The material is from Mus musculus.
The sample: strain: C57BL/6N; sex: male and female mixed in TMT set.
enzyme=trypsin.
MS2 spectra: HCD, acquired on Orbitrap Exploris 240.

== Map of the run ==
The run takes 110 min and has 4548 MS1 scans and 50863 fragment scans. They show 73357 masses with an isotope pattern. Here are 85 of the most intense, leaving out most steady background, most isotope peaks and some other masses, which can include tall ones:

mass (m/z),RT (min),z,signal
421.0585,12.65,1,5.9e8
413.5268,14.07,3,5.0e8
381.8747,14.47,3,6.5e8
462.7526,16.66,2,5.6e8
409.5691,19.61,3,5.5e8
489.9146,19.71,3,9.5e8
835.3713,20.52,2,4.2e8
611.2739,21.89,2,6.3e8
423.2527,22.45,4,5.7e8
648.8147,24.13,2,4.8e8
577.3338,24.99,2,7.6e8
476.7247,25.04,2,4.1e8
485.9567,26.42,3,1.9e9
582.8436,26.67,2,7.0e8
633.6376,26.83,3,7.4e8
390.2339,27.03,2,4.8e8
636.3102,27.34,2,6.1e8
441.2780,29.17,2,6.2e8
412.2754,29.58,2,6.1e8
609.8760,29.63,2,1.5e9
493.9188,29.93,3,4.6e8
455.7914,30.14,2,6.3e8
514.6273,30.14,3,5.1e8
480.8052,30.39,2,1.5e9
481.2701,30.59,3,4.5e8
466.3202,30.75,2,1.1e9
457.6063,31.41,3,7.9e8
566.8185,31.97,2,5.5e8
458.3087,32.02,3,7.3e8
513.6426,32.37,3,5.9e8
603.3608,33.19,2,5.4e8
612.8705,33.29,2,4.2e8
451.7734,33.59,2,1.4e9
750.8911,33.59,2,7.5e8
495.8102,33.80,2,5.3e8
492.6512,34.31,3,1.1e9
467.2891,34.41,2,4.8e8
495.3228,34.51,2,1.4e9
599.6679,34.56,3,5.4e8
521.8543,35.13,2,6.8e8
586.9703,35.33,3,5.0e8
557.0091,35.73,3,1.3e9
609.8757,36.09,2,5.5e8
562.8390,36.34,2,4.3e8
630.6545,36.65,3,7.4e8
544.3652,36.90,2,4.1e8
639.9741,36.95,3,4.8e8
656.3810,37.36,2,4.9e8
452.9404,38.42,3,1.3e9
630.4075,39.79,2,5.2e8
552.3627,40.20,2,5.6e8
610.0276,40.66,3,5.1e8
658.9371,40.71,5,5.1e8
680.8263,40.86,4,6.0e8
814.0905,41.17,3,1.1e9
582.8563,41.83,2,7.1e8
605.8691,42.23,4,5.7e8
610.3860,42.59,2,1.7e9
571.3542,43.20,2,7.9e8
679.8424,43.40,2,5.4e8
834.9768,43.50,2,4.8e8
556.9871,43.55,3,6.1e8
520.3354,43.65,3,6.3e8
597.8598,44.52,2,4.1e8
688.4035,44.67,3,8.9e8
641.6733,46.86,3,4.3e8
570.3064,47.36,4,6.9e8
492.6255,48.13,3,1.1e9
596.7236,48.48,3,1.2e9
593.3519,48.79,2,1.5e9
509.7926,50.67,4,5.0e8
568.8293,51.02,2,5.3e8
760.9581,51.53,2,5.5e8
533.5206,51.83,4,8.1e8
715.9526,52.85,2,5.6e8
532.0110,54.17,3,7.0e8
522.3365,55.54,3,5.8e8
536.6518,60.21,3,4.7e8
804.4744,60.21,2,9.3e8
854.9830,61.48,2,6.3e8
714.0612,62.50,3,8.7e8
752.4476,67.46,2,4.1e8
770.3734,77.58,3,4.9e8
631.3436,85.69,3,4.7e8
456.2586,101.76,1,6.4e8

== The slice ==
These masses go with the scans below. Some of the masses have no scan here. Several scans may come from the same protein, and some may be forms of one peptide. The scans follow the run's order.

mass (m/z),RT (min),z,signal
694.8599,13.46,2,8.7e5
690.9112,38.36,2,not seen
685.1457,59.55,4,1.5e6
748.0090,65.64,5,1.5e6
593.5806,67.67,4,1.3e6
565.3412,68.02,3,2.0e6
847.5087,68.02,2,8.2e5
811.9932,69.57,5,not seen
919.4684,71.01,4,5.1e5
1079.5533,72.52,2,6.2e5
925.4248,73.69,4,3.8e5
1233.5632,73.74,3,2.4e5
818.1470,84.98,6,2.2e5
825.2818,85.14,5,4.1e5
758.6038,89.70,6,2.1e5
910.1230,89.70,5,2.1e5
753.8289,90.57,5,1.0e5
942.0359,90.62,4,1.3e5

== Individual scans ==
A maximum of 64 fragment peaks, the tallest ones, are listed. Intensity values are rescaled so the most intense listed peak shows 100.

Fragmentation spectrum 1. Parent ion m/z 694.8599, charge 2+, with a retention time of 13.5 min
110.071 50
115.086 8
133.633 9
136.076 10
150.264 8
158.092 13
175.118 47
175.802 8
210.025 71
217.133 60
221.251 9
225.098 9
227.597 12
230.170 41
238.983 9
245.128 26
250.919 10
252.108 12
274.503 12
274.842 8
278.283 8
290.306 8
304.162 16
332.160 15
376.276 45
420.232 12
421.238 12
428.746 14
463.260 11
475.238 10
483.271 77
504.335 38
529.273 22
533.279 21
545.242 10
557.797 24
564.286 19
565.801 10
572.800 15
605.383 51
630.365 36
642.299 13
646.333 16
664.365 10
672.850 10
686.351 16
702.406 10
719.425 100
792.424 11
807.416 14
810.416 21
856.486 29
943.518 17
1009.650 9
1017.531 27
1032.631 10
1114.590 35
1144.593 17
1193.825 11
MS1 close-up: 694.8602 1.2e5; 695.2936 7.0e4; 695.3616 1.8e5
Leading candidate: no reliable match

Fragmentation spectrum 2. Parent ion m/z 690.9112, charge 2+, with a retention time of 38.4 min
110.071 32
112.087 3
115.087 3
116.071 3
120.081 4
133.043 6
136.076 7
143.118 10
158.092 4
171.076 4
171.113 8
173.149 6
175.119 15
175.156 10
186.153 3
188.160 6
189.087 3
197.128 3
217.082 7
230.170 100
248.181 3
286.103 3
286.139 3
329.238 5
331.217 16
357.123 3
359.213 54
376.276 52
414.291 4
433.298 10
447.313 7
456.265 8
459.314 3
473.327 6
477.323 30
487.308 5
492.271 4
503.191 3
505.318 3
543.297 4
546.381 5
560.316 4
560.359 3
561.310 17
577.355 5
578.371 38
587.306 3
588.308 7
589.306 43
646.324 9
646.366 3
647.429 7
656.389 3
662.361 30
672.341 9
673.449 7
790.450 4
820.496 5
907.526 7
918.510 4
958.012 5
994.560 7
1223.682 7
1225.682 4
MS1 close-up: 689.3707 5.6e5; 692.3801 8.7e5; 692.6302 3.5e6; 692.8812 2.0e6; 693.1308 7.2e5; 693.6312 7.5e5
Leading candidate: no confident match

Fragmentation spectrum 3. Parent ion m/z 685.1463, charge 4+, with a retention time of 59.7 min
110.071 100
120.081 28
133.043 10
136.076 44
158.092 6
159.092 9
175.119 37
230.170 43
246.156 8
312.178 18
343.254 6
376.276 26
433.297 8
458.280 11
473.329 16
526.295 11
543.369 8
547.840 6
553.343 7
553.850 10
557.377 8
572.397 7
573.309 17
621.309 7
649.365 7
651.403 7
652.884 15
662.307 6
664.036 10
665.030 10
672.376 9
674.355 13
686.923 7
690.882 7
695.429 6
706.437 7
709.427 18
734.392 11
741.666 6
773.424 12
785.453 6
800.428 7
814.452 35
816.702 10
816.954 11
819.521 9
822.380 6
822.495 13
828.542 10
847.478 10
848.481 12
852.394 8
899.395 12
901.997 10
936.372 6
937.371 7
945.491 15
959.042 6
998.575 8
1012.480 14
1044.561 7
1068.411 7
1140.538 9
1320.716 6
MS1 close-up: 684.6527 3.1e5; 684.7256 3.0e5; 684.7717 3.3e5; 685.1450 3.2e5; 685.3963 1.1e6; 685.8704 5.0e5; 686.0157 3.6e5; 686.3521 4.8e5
Leading candidate: [TMT6plex]-ALEEAGFK[TMT6plex]LPC[Carbamidomethyl]QLHQVIVAR (confidence 90%)
Protein: Calpain-2 catalytic subunit (Capn2, O08529)
Marked peaks: 110.071: H immonium, 120.081: F immonium, 133.043: C(cam) immonium, 158.092: y1-NH3, 175.119: y1, 230.170: tag ion, 246.156: y2, 557.377: y5, 652.884: b8++, 672.376: b4, 709.427: b9++, 800.428: b6, 822.495: y7, 901.997: b12++, 1320.716: y11

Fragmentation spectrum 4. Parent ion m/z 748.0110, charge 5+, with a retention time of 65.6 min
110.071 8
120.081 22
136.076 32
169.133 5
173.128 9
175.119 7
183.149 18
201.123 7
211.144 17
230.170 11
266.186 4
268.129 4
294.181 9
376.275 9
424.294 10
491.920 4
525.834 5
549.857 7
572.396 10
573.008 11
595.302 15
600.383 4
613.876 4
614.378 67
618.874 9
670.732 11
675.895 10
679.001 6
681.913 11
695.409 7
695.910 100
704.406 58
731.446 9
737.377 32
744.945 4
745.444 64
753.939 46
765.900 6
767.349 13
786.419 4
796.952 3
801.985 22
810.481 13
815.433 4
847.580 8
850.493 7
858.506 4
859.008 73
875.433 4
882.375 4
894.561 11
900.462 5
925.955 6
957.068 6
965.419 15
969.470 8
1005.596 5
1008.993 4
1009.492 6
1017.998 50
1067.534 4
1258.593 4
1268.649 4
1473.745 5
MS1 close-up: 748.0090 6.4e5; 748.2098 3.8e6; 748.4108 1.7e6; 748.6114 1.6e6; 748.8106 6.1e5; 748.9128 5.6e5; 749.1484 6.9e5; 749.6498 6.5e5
Leading candidate: [TMT6plex]-FK[TMT6plex]LPPGEYVLVPSTFEPHK[TMT6plex]DGDFC[Carbamidomethyl]IR (confidence 99%)
Protein: Calpain-2 catalytic subunit (Capn2, O08529)
Marked peaks: 110.071: H immonium, 120.081: F immonium, 136.076: Y immonium, 175.119: y1, 183.149: int(LP-CO), 211.144: int(LP), 230.170: tag ion, 424.294: b3++, 491.920: y10+++, 549.857: b6++, 595.302: y4, 614.378: b7++, 679.001: y15+++, 695.910: b8++, 737.377: y10++, 745.444: b9++, 767.349: y6, 801.985: b10++, 847.580: b3, 875.433: y12++, 882.375: y7, 925.955: y13++, 969.470: y14++, 1008.993: y15-H2O++, 1009.492: y15-NH3++, 1017.998: y15++, 1067.534: y16++, 1473.745: y10

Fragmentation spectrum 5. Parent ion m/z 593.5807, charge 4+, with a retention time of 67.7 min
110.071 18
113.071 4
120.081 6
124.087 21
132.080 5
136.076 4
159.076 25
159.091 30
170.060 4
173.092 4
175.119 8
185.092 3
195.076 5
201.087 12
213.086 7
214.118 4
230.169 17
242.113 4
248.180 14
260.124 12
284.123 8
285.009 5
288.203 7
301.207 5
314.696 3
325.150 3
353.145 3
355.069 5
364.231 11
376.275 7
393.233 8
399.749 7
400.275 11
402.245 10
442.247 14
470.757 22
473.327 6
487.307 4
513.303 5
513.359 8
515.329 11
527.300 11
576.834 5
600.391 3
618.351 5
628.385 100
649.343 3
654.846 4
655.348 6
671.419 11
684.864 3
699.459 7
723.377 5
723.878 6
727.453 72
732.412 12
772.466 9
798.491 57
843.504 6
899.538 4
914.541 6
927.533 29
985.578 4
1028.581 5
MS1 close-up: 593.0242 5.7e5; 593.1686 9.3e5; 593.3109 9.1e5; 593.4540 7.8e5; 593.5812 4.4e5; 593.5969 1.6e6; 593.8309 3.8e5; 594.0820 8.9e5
Leading candidate: [TMT6plex]-AVLDVAETGTEAAAATGVIGGIR (confidence 99%)
Protein: Serine (or cysteine) peptidase inhibitor, clade A, member 3K (Serpina3k, A0A0R4J0I1)
Marked peaks: 159.076: int(TG), 173.092: int(AT), 175.119: y1, 201.087: int(AE), 214.118: int(AAA), 230.169: tag ion, 242.113: int(TGT-H2O), 260.124: int(TGT), 288.203: y2, 301.207: b1, 400.275: b2, 402.245: y4, 513.359: b3, 515.329: y5, 600.391: a4, 628.385: b4, 671.419: y7, 699.459: a5, 727.453: b5, 772.466: y8, 798.491: b6, 843.504: y9, 899.538: a7, 914.541: y10, 927.533: b7, 985.578: y11, 1028.581: b8

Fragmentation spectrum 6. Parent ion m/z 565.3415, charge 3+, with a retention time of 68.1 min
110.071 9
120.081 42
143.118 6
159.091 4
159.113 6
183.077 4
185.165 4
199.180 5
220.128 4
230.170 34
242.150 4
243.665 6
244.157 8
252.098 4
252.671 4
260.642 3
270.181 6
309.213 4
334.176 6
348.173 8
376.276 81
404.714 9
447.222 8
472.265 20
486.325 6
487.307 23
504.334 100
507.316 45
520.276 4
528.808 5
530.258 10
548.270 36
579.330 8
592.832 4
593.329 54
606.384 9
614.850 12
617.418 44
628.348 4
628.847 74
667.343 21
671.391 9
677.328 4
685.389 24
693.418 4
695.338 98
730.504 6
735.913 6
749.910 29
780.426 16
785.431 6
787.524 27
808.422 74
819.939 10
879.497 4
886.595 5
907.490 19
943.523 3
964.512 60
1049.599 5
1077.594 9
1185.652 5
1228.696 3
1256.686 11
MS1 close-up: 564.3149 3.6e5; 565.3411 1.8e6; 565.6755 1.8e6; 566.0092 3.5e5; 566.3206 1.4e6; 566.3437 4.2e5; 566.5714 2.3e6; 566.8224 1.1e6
Leading candidate: [TMT6plex]-GC[Carbamidomethyl]TFLVGLIQK[TMT6plex] (confidence 99%)
Protein: Calpain-2 catalytic subunit (Capn2, O08529)
Marked peaks: 120.081: F immonium, 230.170: tag ion, 242.150: int(IQ), 244.157: y2-NH3++, 252.671: y2++, 270.181: int(LVG), 309.213: y3++, 376.276: y1, 447.222: b2, 486.325: y2-H2O, 487.307: y2-NH3, 504.334: y2, 520.276: a3, 530.258: b3-H2O, 548.270: b3, 617.418: y3, 667.343: a4, 677.328: b4-H2O, 695.338: b4, 730.504: y4, 780.426: a5, 787.524: y5, 808.422: b5, 879.497: a6, 886.595: y6, 907.490: b6, 964.512: b7, 1049.599: a8, 1077.594: b8
Looks chimeric with: [TMT6plex]-TIRPMDIEAIEASVMK[TMT6plex]/4 at m/z 566.32, with 507.316: y2, 606.384: y3, 693.418: y4, 943.523: b6, 1185.652: b8, 1256.686: b9

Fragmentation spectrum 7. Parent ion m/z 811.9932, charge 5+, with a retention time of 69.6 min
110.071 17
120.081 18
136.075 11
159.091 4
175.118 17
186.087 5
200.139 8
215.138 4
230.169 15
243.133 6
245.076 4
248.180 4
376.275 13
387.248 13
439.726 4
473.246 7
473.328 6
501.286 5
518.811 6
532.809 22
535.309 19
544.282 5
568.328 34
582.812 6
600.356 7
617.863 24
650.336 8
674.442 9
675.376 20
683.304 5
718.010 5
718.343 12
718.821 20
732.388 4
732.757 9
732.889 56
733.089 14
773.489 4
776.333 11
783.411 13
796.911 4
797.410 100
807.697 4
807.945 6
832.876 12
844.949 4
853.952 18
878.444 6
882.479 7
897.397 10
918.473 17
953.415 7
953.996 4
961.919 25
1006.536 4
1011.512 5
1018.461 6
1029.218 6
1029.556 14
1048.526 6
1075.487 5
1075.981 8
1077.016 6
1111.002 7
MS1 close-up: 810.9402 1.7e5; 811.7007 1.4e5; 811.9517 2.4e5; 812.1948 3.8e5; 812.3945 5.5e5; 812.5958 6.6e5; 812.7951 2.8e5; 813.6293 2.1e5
Leading candidate: [TMT6plex]-K[TMT6plex]ADYQAVDDEIEANIEEIDANEEDIDDGFRR (confidence 99%)
Protein: Calpain-2 catalytic subunit (Capn2, O08529)
Marked peaks: 120.081: F immonium, 136.075: Y immonium, 175.118: y1, 186.087: int(AN), 215.138: int(EI-CO), 230.169: tag ion, 243.133: int(EI), 245.076: int(DE), 387.248: b3++, 439.726: y7++, 532.809: b5++, 535.309: y4, 568.328: b6++, 617.863: b7++, 650.336: y5, 675.376: b8++, 683.304: y11++, 718.821: y12++, 732.889: b9++, 773.489: b3, 776.333: y13++, 797.410: b10++, 832.876: y14++, 844.949: b11-H2O++, 853.952: b11++, 878.444: y7, 897.397: y15++, 918.473: b12++, 953.996: b13++, 961.919: y16++, 1018.461: y17++, 1075.487: y18++, 1075.981: y18++ iso1, 1111.002: y19++

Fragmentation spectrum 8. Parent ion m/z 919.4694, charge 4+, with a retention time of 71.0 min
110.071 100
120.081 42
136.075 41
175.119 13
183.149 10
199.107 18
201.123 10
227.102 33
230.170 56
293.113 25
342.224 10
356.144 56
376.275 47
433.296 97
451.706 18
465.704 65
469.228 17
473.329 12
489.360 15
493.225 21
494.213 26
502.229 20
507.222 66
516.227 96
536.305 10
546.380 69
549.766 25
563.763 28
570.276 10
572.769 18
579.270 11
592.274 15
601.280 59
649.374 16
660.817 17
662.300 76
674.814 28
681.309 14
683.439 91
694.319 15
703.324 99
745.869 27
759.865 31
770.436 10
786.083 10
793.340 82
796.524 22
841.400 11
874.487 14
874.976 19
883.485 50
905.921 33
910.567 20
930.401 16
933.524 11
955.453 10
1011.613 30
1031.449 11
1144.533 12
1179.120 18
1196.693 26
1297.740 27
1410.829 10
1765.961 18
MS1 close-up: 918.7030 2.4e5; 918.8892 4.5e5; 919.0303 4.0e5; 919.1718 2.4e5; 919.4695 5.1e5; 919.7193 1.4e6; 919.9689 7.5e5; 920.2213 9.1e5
Leading candidate: [TMT6plex]-MGEDMHTIGFGIYEVPEELTGQTNIHLGK[TMT6plex] (confidence 99%)
Protein: Calpain-2 catalytic subunit (Capn2, O08529)
Marked peaks: 110.071: H immonium, 120.081: F immonium, 136.075: Y immonium, 199.107: int(PE-CO), 227.102: int(PE), 230.170: tag ion, 293.113: int(YE), 342.224: y4++, 356.144: int(PEE), 376.275: y1, 433.296: y2, 465.704: b6++, 469.228: int(PEEL), 507.222: b7-H2O++, 516.227: b7++, 546.380: y3, 563.763: b8-H2O++, 570.276: int(PEELT), 572.769: b8++, 592.274: b9-H2O++, 601.280: b9++, 649.374: y10++, 662.300: b4, 674.814: b10++, 683.439: y4, 694.319: b11-H2O++, 703.324: b11++, 759.865: b12++, 770.436: y12++, 793.340: b5, 796.524: y5, 841.400: b13++, 874.487: y14-H2O++, 874.976: y14-NH3++, 883.485: y14++, 905.921: b14++, 910.567: y6, 930.401: b6, 955.453: b15++, 1011.613: y7, 1031.449: b7, 1144.533: b8, 1196.693: y9, 1297.740: y10, 1410.829: y11, 1765.961: y14

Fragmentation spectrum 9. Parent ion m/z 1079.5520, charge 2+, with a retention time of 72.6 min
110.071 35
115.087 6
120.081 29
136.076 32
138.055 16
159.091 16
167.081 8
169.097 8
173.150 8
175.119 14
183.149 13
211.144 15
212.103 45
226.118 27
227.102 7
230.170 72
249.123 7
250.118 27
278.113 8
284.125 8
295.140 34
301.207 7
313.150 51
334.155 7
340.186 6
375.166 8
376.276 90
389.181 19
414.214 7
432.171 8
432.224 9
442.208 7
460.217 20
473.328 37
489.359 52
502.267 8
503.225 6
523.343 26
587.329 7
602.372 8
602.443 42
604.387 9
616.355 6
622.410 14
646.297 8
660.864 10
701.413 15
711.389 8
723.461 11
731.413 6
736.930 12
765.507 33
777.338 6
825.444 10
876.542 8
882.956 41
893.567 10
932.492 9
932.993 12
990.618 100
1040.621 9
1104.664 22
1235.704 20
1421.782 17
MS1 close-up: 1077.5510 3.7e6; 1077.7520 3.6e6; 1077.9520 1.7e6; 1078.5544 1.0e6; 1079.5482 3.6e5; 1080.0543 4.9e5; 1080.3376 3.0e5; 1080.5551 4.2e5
Leading candidate: NYPNTFWMNPQYLIK[TMT6plex] (confidence 99%)
Protein: Calpain-2 catalytic subunit (Capn2, O08529)
Marked peaks: 120.081: F immonium, 136.076: Y immonium, 159.091: W immonium, 212.103: int(PN), 226.118: int(PQ), 230.170: tag ion, 249.123: int(TF), 250.118: a2, 278.113: b2, 295.140: int(PNT-H2O), 313.150: int(PNT), 334.155: int(FW), 375.166: b3, 376.276: y1, 389.181: int(PQY), 432.171: int(WMN), 460.217: int(PNTF), 489.359: y2, 502.267: int(PQYL), 503.225: int(NPQY), 602.443: y3, 646.297: int(PNTFW), 711.389: y9++, 765.507: y4, 777.338: int(PNTFWM), 876.542: y5-NH3, 893.567: y5, 932.492: y13-NH3++, 932.993: y13-NH3++ iso1, 990.618: y6, 1104.664: y7, 1235.704: y8, 1421.782: y9

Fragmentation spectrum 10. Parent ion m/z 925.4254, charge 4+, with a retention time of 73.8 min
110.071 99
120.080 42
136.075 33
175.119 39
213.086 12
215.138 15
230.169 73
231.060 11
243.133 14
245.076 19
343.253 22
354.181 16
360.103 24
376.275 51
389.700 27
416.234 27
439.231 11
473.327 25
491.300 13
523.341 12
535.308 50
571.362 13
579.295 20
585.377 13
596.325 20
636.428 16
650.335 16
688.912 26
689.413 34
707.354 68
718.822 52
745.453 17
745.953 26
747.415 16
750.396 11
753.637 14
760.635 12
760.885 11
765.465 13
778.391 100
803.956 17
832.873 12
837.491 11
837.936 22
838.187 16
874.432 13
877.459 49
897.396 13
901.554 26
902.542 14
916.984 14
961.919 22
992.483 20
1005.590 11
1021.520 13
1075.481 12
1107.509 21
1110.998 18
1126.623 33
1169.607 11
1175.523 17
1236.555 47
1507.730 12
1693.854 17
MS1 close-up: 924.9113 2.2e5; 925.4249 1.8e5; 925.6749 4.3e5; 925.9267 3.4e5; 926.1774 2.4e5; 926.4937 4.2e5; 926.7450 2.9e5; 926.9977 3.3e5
Compared with scan 7, this peptide measures about 357.26 Da lighter. Shared peaks include that scan's y4, y5, y12++, y14++, y15++, y16++, y18++ and y19++. Shifted by that mass: scan 7's b3 to 416.234 (b2 here).
Leading candidate: [TMT6plex]-ADYQAVDDEIEANIEEIDANEEDIDDGFRR (confidence 99%)
Protein: Calpain-2 catalytic subunit (Capn2, O08529)
Marked peaks: 120.080: F immonium, 136.075: Y immonium, 175.119: y1, 215.138: int(EI-CO), 230.169: tag ion, 231.060: int(DD), 243.133: int(EI), 245.076: int(DE), 360.103: int(DDE), 416.234: b2, 535.308: y4, 579.295: b3, 650.335: y5, 707.354: b4, 718.822: y12++, 750.396: a5, 778.391: b5, 832.873: y14++, 877.459: b6, 897.396: y15++, 961.919: y16++, 992.483: b7, 1075.481: y18++, 1107.509: b8, 1110.998: y19++, 1175.523: y20++, 1236.555: b9

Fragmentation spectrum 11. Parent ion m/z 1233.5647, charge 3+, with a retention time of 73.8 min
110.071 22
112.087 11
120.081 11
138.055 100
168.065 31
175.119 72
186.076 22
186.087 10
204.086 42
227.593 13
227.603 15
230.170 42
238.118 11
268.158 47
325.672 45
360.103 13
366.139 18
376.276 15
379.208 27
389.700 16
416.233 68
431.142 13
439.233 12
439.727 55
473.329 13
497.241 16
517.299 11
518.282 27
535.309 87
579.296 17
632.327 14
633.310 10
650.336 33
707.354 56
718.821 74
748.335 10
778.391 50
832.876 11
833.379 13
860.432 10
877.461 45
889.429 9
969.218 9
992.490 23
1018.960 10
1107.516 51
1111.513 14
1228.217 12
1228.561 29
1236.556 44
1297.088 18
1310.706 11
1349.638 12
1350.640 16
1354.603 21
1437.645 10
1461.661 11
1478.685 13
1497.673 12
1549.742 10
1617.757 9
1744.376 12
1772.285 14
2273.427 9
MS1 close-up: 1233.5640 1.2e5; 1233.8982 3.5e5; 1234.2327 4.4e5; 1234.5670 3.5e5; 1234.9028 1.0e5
The same neutral mass as scan 10, at another charge and at about the same time. The peaks in common include scan 10's b7, b8, b9, y1, y4, y5, y12++ and y14++.
Leading candidate: [TMT6plex]-ADYQAVDDEIEANIEEIDANEEDIDDGFRR (confidence 99%)
Protein: Calpain-2 catalytic subunit (Capn2, O08529)
Marked peaks: 112.087: R-NH3 immonium, 120.081: F immonium, 175.119: y1, 186.087: int(AN), 230.170: tag ion, 268.158: y4++, 325.672: y5++, 360.103: int(DDE), 416.233: b2, 439.727: y7++, 497.241: y8++, 517.299: y4-H2O, 518.282: y4-NH3, 535.309: y4, 579.296: b3, 632.327: y5-H2O, 633.310: y5-NH3, 650.336: y5, 707.354: b4, 718.821: y12++, 748.335: y6-NH3, 778.391: b5, 832.876: y14++, 833.379: y14++ iso1, 860.432: b6-NH3, 877.461: b6, 992.490: b7, 1107.516: b8, 1236.556: b9, 1349.638: b10, 1350.640: b10 iso1, 1461.661: b11-NH3, 1478.685: b11

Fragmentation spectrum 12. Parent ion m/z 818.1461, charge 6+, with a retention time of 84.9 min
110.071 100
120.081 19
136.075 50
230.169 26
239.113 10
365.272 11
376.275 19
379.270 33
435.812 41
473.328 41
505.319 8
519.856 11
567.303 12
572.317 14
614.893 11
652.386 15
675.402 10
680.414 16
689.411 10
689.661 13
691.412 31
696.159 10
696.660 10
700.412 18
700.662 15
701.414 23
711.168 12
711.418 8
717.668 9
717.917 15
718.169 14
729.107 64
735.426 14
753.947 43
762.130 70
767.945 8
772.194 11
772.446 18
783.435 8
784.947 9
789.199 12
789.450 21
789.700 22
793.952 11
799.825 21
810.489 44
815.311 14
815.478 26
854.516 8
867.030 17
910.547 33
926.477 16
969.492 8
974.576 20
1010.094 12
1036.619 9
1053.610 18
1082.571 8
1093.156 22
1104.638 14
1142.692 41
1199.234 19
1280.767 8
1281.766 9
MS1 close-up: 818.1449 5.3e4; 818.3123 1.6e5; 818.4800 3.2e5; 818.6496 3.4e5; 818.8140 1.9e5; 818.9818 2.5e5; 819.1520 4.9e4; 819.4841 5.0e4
Leading candidate: [TMT6plex]-K[TMT6plex]AVLPAVC[Carbamidomethyl]FNRPFLIVIYHTSAQSILFMAK[TMT6plex]VNNPK[TMT6plex] (confidence 98%)
Protein: Serine (or cysteine) peptidase inhibitor, clade A, member 3K (Serpina3k, A0A0R4J0I1)
Marked peaks: 110.071: H immonium, 120.081: F immonium, 136.075: Y immonium, 230.169: tag ion, 239.113: int(HT), 376.275: y1, 379.270: b3++, 435.812: b4++, 473.328: y2, 519.856: b6++, 614.893: y7++, 680.414: y8++, 691.412: b14+++, 701.414: y4, 729.107: b15+++, 753.947: y9++, 762.130: b16+++, 799.825: b17+++, 810.489: y10++, 815.311: parent-NH3^6, 815.478: parent-NH3^6 iso1, 867.030: y11++, 910.547: y12++, 974.576: y13++, 1010.094: y14++, 1036.619: b14++, 1053.610: y15++, 1093.156: b15++, 1142.692: b16++, 1199.234: b17++, 1280.767: b18++
Looks chimeric with: [TMT6plex]-NLDPEQMSQVLDAMFEK[TMT6plex]/3 at m/z 818.42, with 505.319: y2, 652.386: y3, 926.477: b6, 969.492: y6, 1082.571: y7

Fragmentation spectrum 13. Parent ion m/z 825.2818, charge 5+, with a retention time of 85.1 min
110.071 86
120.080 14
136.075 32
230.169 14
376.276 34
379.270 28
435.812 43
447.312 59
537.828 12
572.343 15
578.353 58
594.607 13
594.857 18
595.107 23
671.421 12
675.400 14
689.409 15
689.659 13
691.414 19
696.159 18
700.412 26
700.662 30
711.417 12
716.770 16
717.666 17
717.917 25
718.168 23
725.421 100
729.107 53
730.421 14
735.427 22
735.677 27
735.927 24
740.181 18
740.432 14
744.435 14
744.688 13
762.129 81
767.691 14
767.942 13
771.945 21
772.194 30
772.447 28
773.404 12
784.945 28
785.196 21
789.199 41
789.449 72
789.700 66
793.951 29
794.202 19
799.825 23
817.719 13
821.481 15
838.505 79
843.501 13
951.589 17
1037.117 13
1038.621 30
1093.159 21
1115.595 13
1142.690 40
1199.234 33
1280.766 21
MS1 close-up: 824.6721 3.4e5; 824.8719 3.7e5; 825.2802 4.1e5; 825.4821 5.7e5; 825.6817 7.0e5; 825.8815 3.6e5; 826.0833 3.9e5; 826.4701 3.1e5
Compared with scan 12, the neutral mass is about 781.46 Da lighter. The peaks in common include scan 12's b15++, b15+++, b16++, b16+++, b17++, b17+++, b18++ and y1.
Leading candidate: [TMT6plex]-K[TMT6plex]AVLPAVC[Carbamidomethyl]FNRPFLIVIYHTSAQSILFMAK[TMT6plex] (confidence 99%)
Protein: Serine (or cysteine) peptidase inhibitor, clade A, member 3K (Serpina3k, A0A0R4J0I1)
Marked peaks: 110.071: H immonium, 120.080: F immonium, 136.075: Y immonium, 230.169: tag ion, 376.276: y1, 379.270: b3++, 435.812: b4++, 447.312: y2, 572.343: b11+++, 578.353: y3, 691.414: b14+++, 725.421: y4, 729.107: b15+++, 762.129: b16+++, 799.825: b17+++, 821.481: y5-NH3, 838.505: y5, 951.589: y6, 1038.621: y7, 1093.159: b15++, 1142.690: b16++, 1199.234: b17++, 1280.766: b18++

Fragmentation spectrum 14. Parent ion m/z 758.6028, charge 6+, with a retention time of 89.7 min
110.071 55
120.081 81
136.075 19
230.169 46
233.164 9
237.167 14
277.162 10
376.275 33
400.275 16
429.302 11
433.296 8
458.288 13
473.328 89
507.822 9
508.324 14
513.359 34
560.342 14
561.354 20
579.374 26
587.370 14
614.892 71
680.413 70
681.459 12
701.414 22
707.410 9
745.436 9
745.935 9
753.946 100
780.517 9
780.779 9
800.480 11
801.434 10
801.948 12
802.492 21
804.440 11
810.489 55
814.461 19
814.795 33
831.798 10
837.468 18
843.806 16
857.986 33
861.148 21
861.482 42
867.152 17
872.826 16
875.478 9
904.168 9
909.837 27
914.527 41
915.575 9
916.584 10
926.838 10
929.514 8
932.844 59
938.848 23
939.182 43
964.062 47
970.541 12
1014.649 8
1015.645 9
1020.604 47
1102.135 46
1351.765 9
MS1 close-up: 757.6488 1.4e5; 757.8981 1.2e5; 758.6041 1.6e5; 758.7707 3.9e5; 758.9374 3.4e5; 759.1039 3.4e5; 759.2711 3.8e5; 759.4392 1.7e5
Relative to scan 12, the neutral mass is about 357.26 Da lighter. Recurring here: scan 12's y1, y2, y4, y7++, y8++, y9++ and y10++. Moved by the same mass, divided by the ion's charge: scan 12's b14++ to 857.986 (b13++ here), b15++ to 914.527 (b14++ here), b16++ to 964.062 (b15++ here), b17++ to 1020.604 (b16++ here), b18++ to 1102.135 (b17++ here).
Leading candidate: [TMT6plex]-AVLPAVC[Carbamidomethyl]FNRPFLIVIYHTSAQSILFMAK[TMT6plex]VNNPK[TMT6plex] (confidence 99%)
Protein: Serine (or cysteine) peptidase inhibitor, clade A, member 3K (Serpina3k, A0A0R4J0I1)
Marked peaks: 110.071: H immonium, 120.081: F immonium, 136.075: Y immonium, 230.169: tag ion, 237.167: y2++, 376.275: y1, 400.275: b2, 429.302: int(AK[TMT6plex]), 473.328: y2, 513.359: b3, 560.342: int(MAK[TMT6plex]), 579.374: y6++, 587.370: y3, 614.892: y7++, 680.413: y8++, 701.414: y4, 707.410: int(FMAK[TMT6plex]), 745.436: y9-NH3++, 745.935: y9-NH3++ iso1, 753.946: y9++, 780.517: b6, 780.779: b18+++, 800.480: y5, 810.489: y10++, 814.461: b19+++, 814.795: b19+++ iso1, 857.986: b13++, 867.152: b21+++, 909.837: b22+++, 914.527: b14++, 938.848: b23+++, 939.182: b23+++ iso1, 964.062: b15++, 1020.604: b16++, 1102.135: b17++, 1351.765: y20-NH3++
Looks chimeric with: [TMT6plex]-SLTTLGLVISALADQGAGK[TMT6plex]/3 at m/z 758.45, with 433.296: y2, 561.354: y4, 802.492: b6, 804.440: y6, 875.478: y7, 915.575: b7

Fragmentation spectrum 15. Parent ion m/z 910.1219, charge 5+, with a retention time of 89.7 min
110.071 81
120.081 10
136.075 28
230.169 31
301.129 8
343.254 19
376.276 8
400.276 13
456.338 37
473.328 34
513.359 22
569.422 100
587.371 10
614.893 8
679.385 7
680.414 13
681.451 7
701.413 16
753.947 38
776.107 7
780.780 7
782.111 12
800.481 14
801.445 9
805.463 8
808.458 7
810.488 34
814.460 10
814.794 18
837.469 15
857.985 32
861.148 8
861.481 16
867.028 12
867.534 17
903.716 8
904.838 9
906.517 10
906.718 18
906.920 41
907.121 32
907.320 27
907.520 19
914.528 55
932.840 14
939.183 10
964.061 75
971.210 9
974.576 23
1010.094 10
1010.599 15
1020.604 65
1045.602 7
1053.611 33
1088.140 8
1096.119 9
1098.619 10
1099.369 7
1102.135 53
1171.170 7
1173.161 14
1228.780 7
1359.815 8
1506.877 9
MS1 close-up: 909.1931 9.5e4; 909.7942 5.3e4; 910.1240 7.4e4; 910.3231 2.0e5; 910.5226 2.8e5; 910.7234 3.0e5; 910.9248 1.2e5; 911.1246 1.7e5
Same neutral mass as scan 14, at another charge and at about the same time. Shared peaks include that scan's y2, y3, y4, y5, y7++, y8++, y9++ and y10++.
Leading candidate: [TMT6plex]-AVLPAVC[Carbamidomethyl]FNRPFLIVIYHTSAQSILFMAK[TMT6plex]VNNPK[TMT6plex] (confidence 99%)
Protein: Serine (or cysteine) peptidase inhibitor, clade A, member 3K (Serpina3k, A0A0R4J0I1)
Marked peaks: 110.071: H immonium, 120.081: F immonium, 136.075: Y immonium, 230.169: tag ion, 301.129: int(YH), 376.276: y1, 400.276: b2, 473.328: y2, 513.359: b3, 587.371: y3, 614.893: y7++, 679.385: b10++, 680.414: y8++, 681.451: b5, 701.413: y4, 753.947: y9++, 780.780: b18+++, 782.111: y17+++, 800.481: y5, 801.445: b12++, 810.488: y10++, 814.460: b19+++, 814.794: b19+++ iso1, 857.985: b13++, 867.028: y11++, 867.534: y11++ iso1, 906.517: parent-H2O^5, 906.718: parent-NH3^5, 906.920: parent-NH3^5 iso1, 907.121: parent-NH3^5 iso2, 907.320: parent-NH3^5 iso3, 914.528: b14++, 964.061: b15++, 974.576: y13++, 1010.094: y14++, 1010.599: y14++ iso1, 1020.604: b16++, 1053.611: y15++, 1102.135: b17++, 1228.780: y7, 1359.815: y8, 1506.877: y9

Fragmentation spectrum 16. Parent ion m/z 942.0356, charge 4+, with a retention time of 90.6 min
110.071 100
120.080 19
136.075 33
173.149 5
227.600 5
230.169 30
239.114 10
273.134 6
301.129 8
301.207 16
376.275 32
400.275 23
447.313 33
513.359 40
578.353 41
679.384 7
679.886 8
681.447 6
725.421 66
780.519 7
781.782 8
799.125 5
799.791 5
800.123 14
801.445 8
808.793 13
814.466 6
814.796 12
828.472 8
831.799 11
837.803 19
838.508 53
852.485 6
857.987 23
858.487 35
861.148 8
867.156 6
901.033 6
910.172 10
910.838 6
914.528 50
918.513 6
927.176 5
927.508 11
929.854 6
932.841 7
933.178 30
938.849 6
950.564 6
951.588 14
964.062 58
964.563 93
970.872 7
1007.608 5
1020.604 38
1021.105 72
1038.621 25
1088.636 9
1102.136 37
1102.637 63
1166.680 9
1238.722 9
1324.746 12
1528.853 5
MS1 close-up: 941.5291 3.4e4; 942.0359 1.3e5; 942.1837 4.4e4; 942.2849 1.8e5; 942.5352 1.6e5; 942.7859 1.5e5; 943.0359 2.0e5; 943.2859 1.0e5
Compared with scan 13, this peptide measures about 357.26 Da lighter. Recurring here: that scan's y1, y2, y3, y4, y5, y6 and y7. Moved by the same mass, divided by the ion's charge: scan 13's b15++ to 914.528 (b14++ here), b16++ to 964.062 (b15++ here), b17++ to 1020.604 (b16++ here), b18++ to 1102.136 (b17++ here).
Leading candidate: [TMT6plex]-AVLPAVC[Carbamidomethyl]FNRPFLIVIYHTSAQSILFMAK[TMT6plex] (confidence 99%)
Protein: Serine (or cysteine) peptidase inhibitor, clade A, member 3K (Serpina3k, A0A0R4J0I1)
Marked peaks: 110.071: H immonium, 120.080: F immonium, 136.075: Y immonium, 230.169: tag ion, 239.114: int(HT), 273.134: int(YH-CO), 301.129: int(YH), 301.207: b1, 376.275: y1, 400.275: b2, 447.313: y2, 513.359: b3, 578.353: y3, 679.384: b10++, 679.886: b10++ iso1, 681.447: b5, 725.421: y4, 780.519: b6, 801.445: b12++, 814.466: b19+++, 814.796: b19+++ iso1, 838.508: y5, 857.987: b13++, 858.487: b13++ iso1, 867.156: b21+++, 914.528: b14++, 938.849: b23+++, 951.588: y6, 964.062: b15++, 964.563: b15++ iso1, 1020.604: b16++, 1021.105: b16++ iso1, 1038.621: y7, 1102.136: b17++, 1102.637: b17++ iso1, 1166.680: y8, 1324.746: y10

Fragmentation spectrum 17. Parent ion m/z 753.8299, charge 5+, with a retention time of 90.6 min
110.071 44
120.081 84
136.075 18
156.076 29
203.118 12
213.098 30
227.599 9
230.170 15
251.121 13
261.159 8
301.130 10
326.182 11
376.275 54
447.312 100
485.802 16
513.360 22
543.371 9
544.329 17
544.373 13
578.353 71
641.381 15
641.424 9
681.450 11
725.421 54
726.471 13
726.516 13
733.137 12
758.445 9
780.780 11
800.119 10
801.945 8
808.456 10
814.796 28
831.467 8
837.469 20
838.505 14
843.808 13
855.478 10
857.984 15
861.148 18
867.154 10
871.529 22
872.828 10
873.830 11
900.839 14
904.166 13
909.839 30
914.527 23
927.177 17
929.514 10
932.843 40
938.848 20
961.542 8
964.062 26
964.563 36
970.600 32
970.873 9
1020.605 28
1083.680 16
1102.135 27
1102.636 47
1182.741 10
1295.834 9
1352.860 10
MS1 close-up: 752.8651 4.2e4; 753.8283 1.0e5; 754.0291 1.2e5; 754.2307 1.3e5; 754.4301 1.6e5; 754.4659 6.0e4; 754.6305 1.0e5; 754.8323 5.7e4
Same neutral mass as scan 16, at another charge and at about the same time. Shared peaks include scan 16's b17++, b21+++, b23+++, y1, y2, y3, y4 and y5.
Leading candidate: [TMT6plex]-AVLPAVC[Carbamidomethyl]FNRPFLIVIYHTSAQSILFMAK[TMT6plex] (confidence 99%)
Protein: Serine (or cysteine) peptidase inhibitor, clade A, member 3K (Serpina3k, A0A0R4J0I1)
Marked peaks: 110.071: H immonium, 120.081: F immonium, 136.075: Y immonium, 230.170: tag ion, 261.159: int(FL), 301.130: int(YH), 376.275: y1, 447.312: y2, 513.360: b3, 578.353: y3, 681.450: b5, 725.421: y4, 780.780: b18+++, 838.505: y5, 857.984: b13++, 867.154: b21+++, 909.839: b22+++, 914.527: b14++, 938.848: b23+++, 964.062: b15++, 964.563: b15++ iso1, 1020.605: b16++, 1102.135: b17++, 1102.636: b17++ iso1

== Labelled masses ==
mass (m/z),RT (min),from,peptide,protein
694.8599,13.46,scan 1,unlabelled,-
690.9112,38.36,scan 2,unlabelled,-
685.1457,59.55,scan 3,[TMT6plex]-ALEEAGFK[TMT6plex]LPC[Carbamidomethyl]QLHQVIVAR,Capn2
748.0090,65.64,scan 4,[TMT6plex]-FK[TMT6plex]LPPGEYVLVPSTFEPHK[TMT6plex]DGDFC[Carbamidomethyl]IR,Capn2
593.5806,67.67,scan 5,[TMT6plex]-AVLDVAETGTEAAAATGVIGGIR,Serpina3k
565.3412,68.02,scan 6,[TMT6plex]-GC[Carbamidomethyl]TFLVGLIQK[TMT6plex],Capn2
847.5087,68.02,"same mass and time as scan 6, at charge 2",[TMT6plex]-GC[Carbamidomethyl]TFLVGLIQK[TMT6plex],Capn2
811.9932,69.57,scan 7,[TMT6plex]-K[TMT6plex]ADYQAVDDEIEANIEEIDANEEDIDDGFRR,Capn2
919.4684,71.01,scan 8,[TMT6plex]-MGEDMHTIGFGIYEVPEELTGQTNIHLGK[TMT6plex],Capn2
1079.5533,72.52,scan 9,NYPNTFWMNPQYLIK[TMT6plex],Capn2
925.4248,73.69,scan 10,[TMT6plex]-ADYQAVDDEIEANIEEIDANEEDIDDGFRR,Capn2
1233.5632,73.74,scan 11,[TMT6plex]-ADYQAVDDEIEANIEEIDANEEDIDDGFRR,Capn2
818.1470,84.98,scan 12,[TMT6plex]-K[TMT6plex]AVLPAVC[Carbamidomethyl]FNRPFLIVIYHTSAQSILFMAK[TMT6plex]VNNPK[TMT6plex],Serpina3k
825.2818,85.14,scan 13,[TMT6plex]-K[TMT6plex]AVLPAVC[Carbamidomethyl]FNRPFLIVIYHTSAQSILFMAK[TMT6plex],Serpina3k
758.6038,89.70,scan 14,[TMT6plex]-AVLPAVC[Carbamidomethyl]FNRPFLIVIYHTSAQSILFMAK[TMT6plex]VNNPK[TMT6plex],Serpina3k
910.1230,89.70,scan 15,[TMT6plex]-AVLPAVC[Carbamidomethyl]FNRPFLIVIYHTSAQSILFMAK[TMT6plex]VNNPK[TMT6plex],Serpina3k
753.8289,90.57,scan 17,[TMT6plex]-AVLPAVC[Carbamidomethyl]FNRPFLIVIYHTSAQSILFMAK[TMT6plex],Serpina3k
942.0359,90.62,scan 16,[TMT6plex]-AVLPAVC[Carbamidomethyl]FNRPFLIVIYHTSAQSILFMAK[TMT6plex],Serpina3k

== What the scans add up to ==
- Scans 3, 4, 6, 7, 8, 9, 10 and 11: 7 peptides of Calpain-2 catalytic subunit (Capn2, O08529). These scans cover residues 376-390, 404-414, 422-450, 475-500, 506-536 and 630-649 of its 700 residues.
- Scans 5, 12, 13, 14, 15, 16 and 17: 5 peptides of Serine (or cysteine) peptidase inhibitor, clade A, member 3K (Serpina3k, A0A0R4J0I1). These scans cover residues 361-418 of its 418 residues.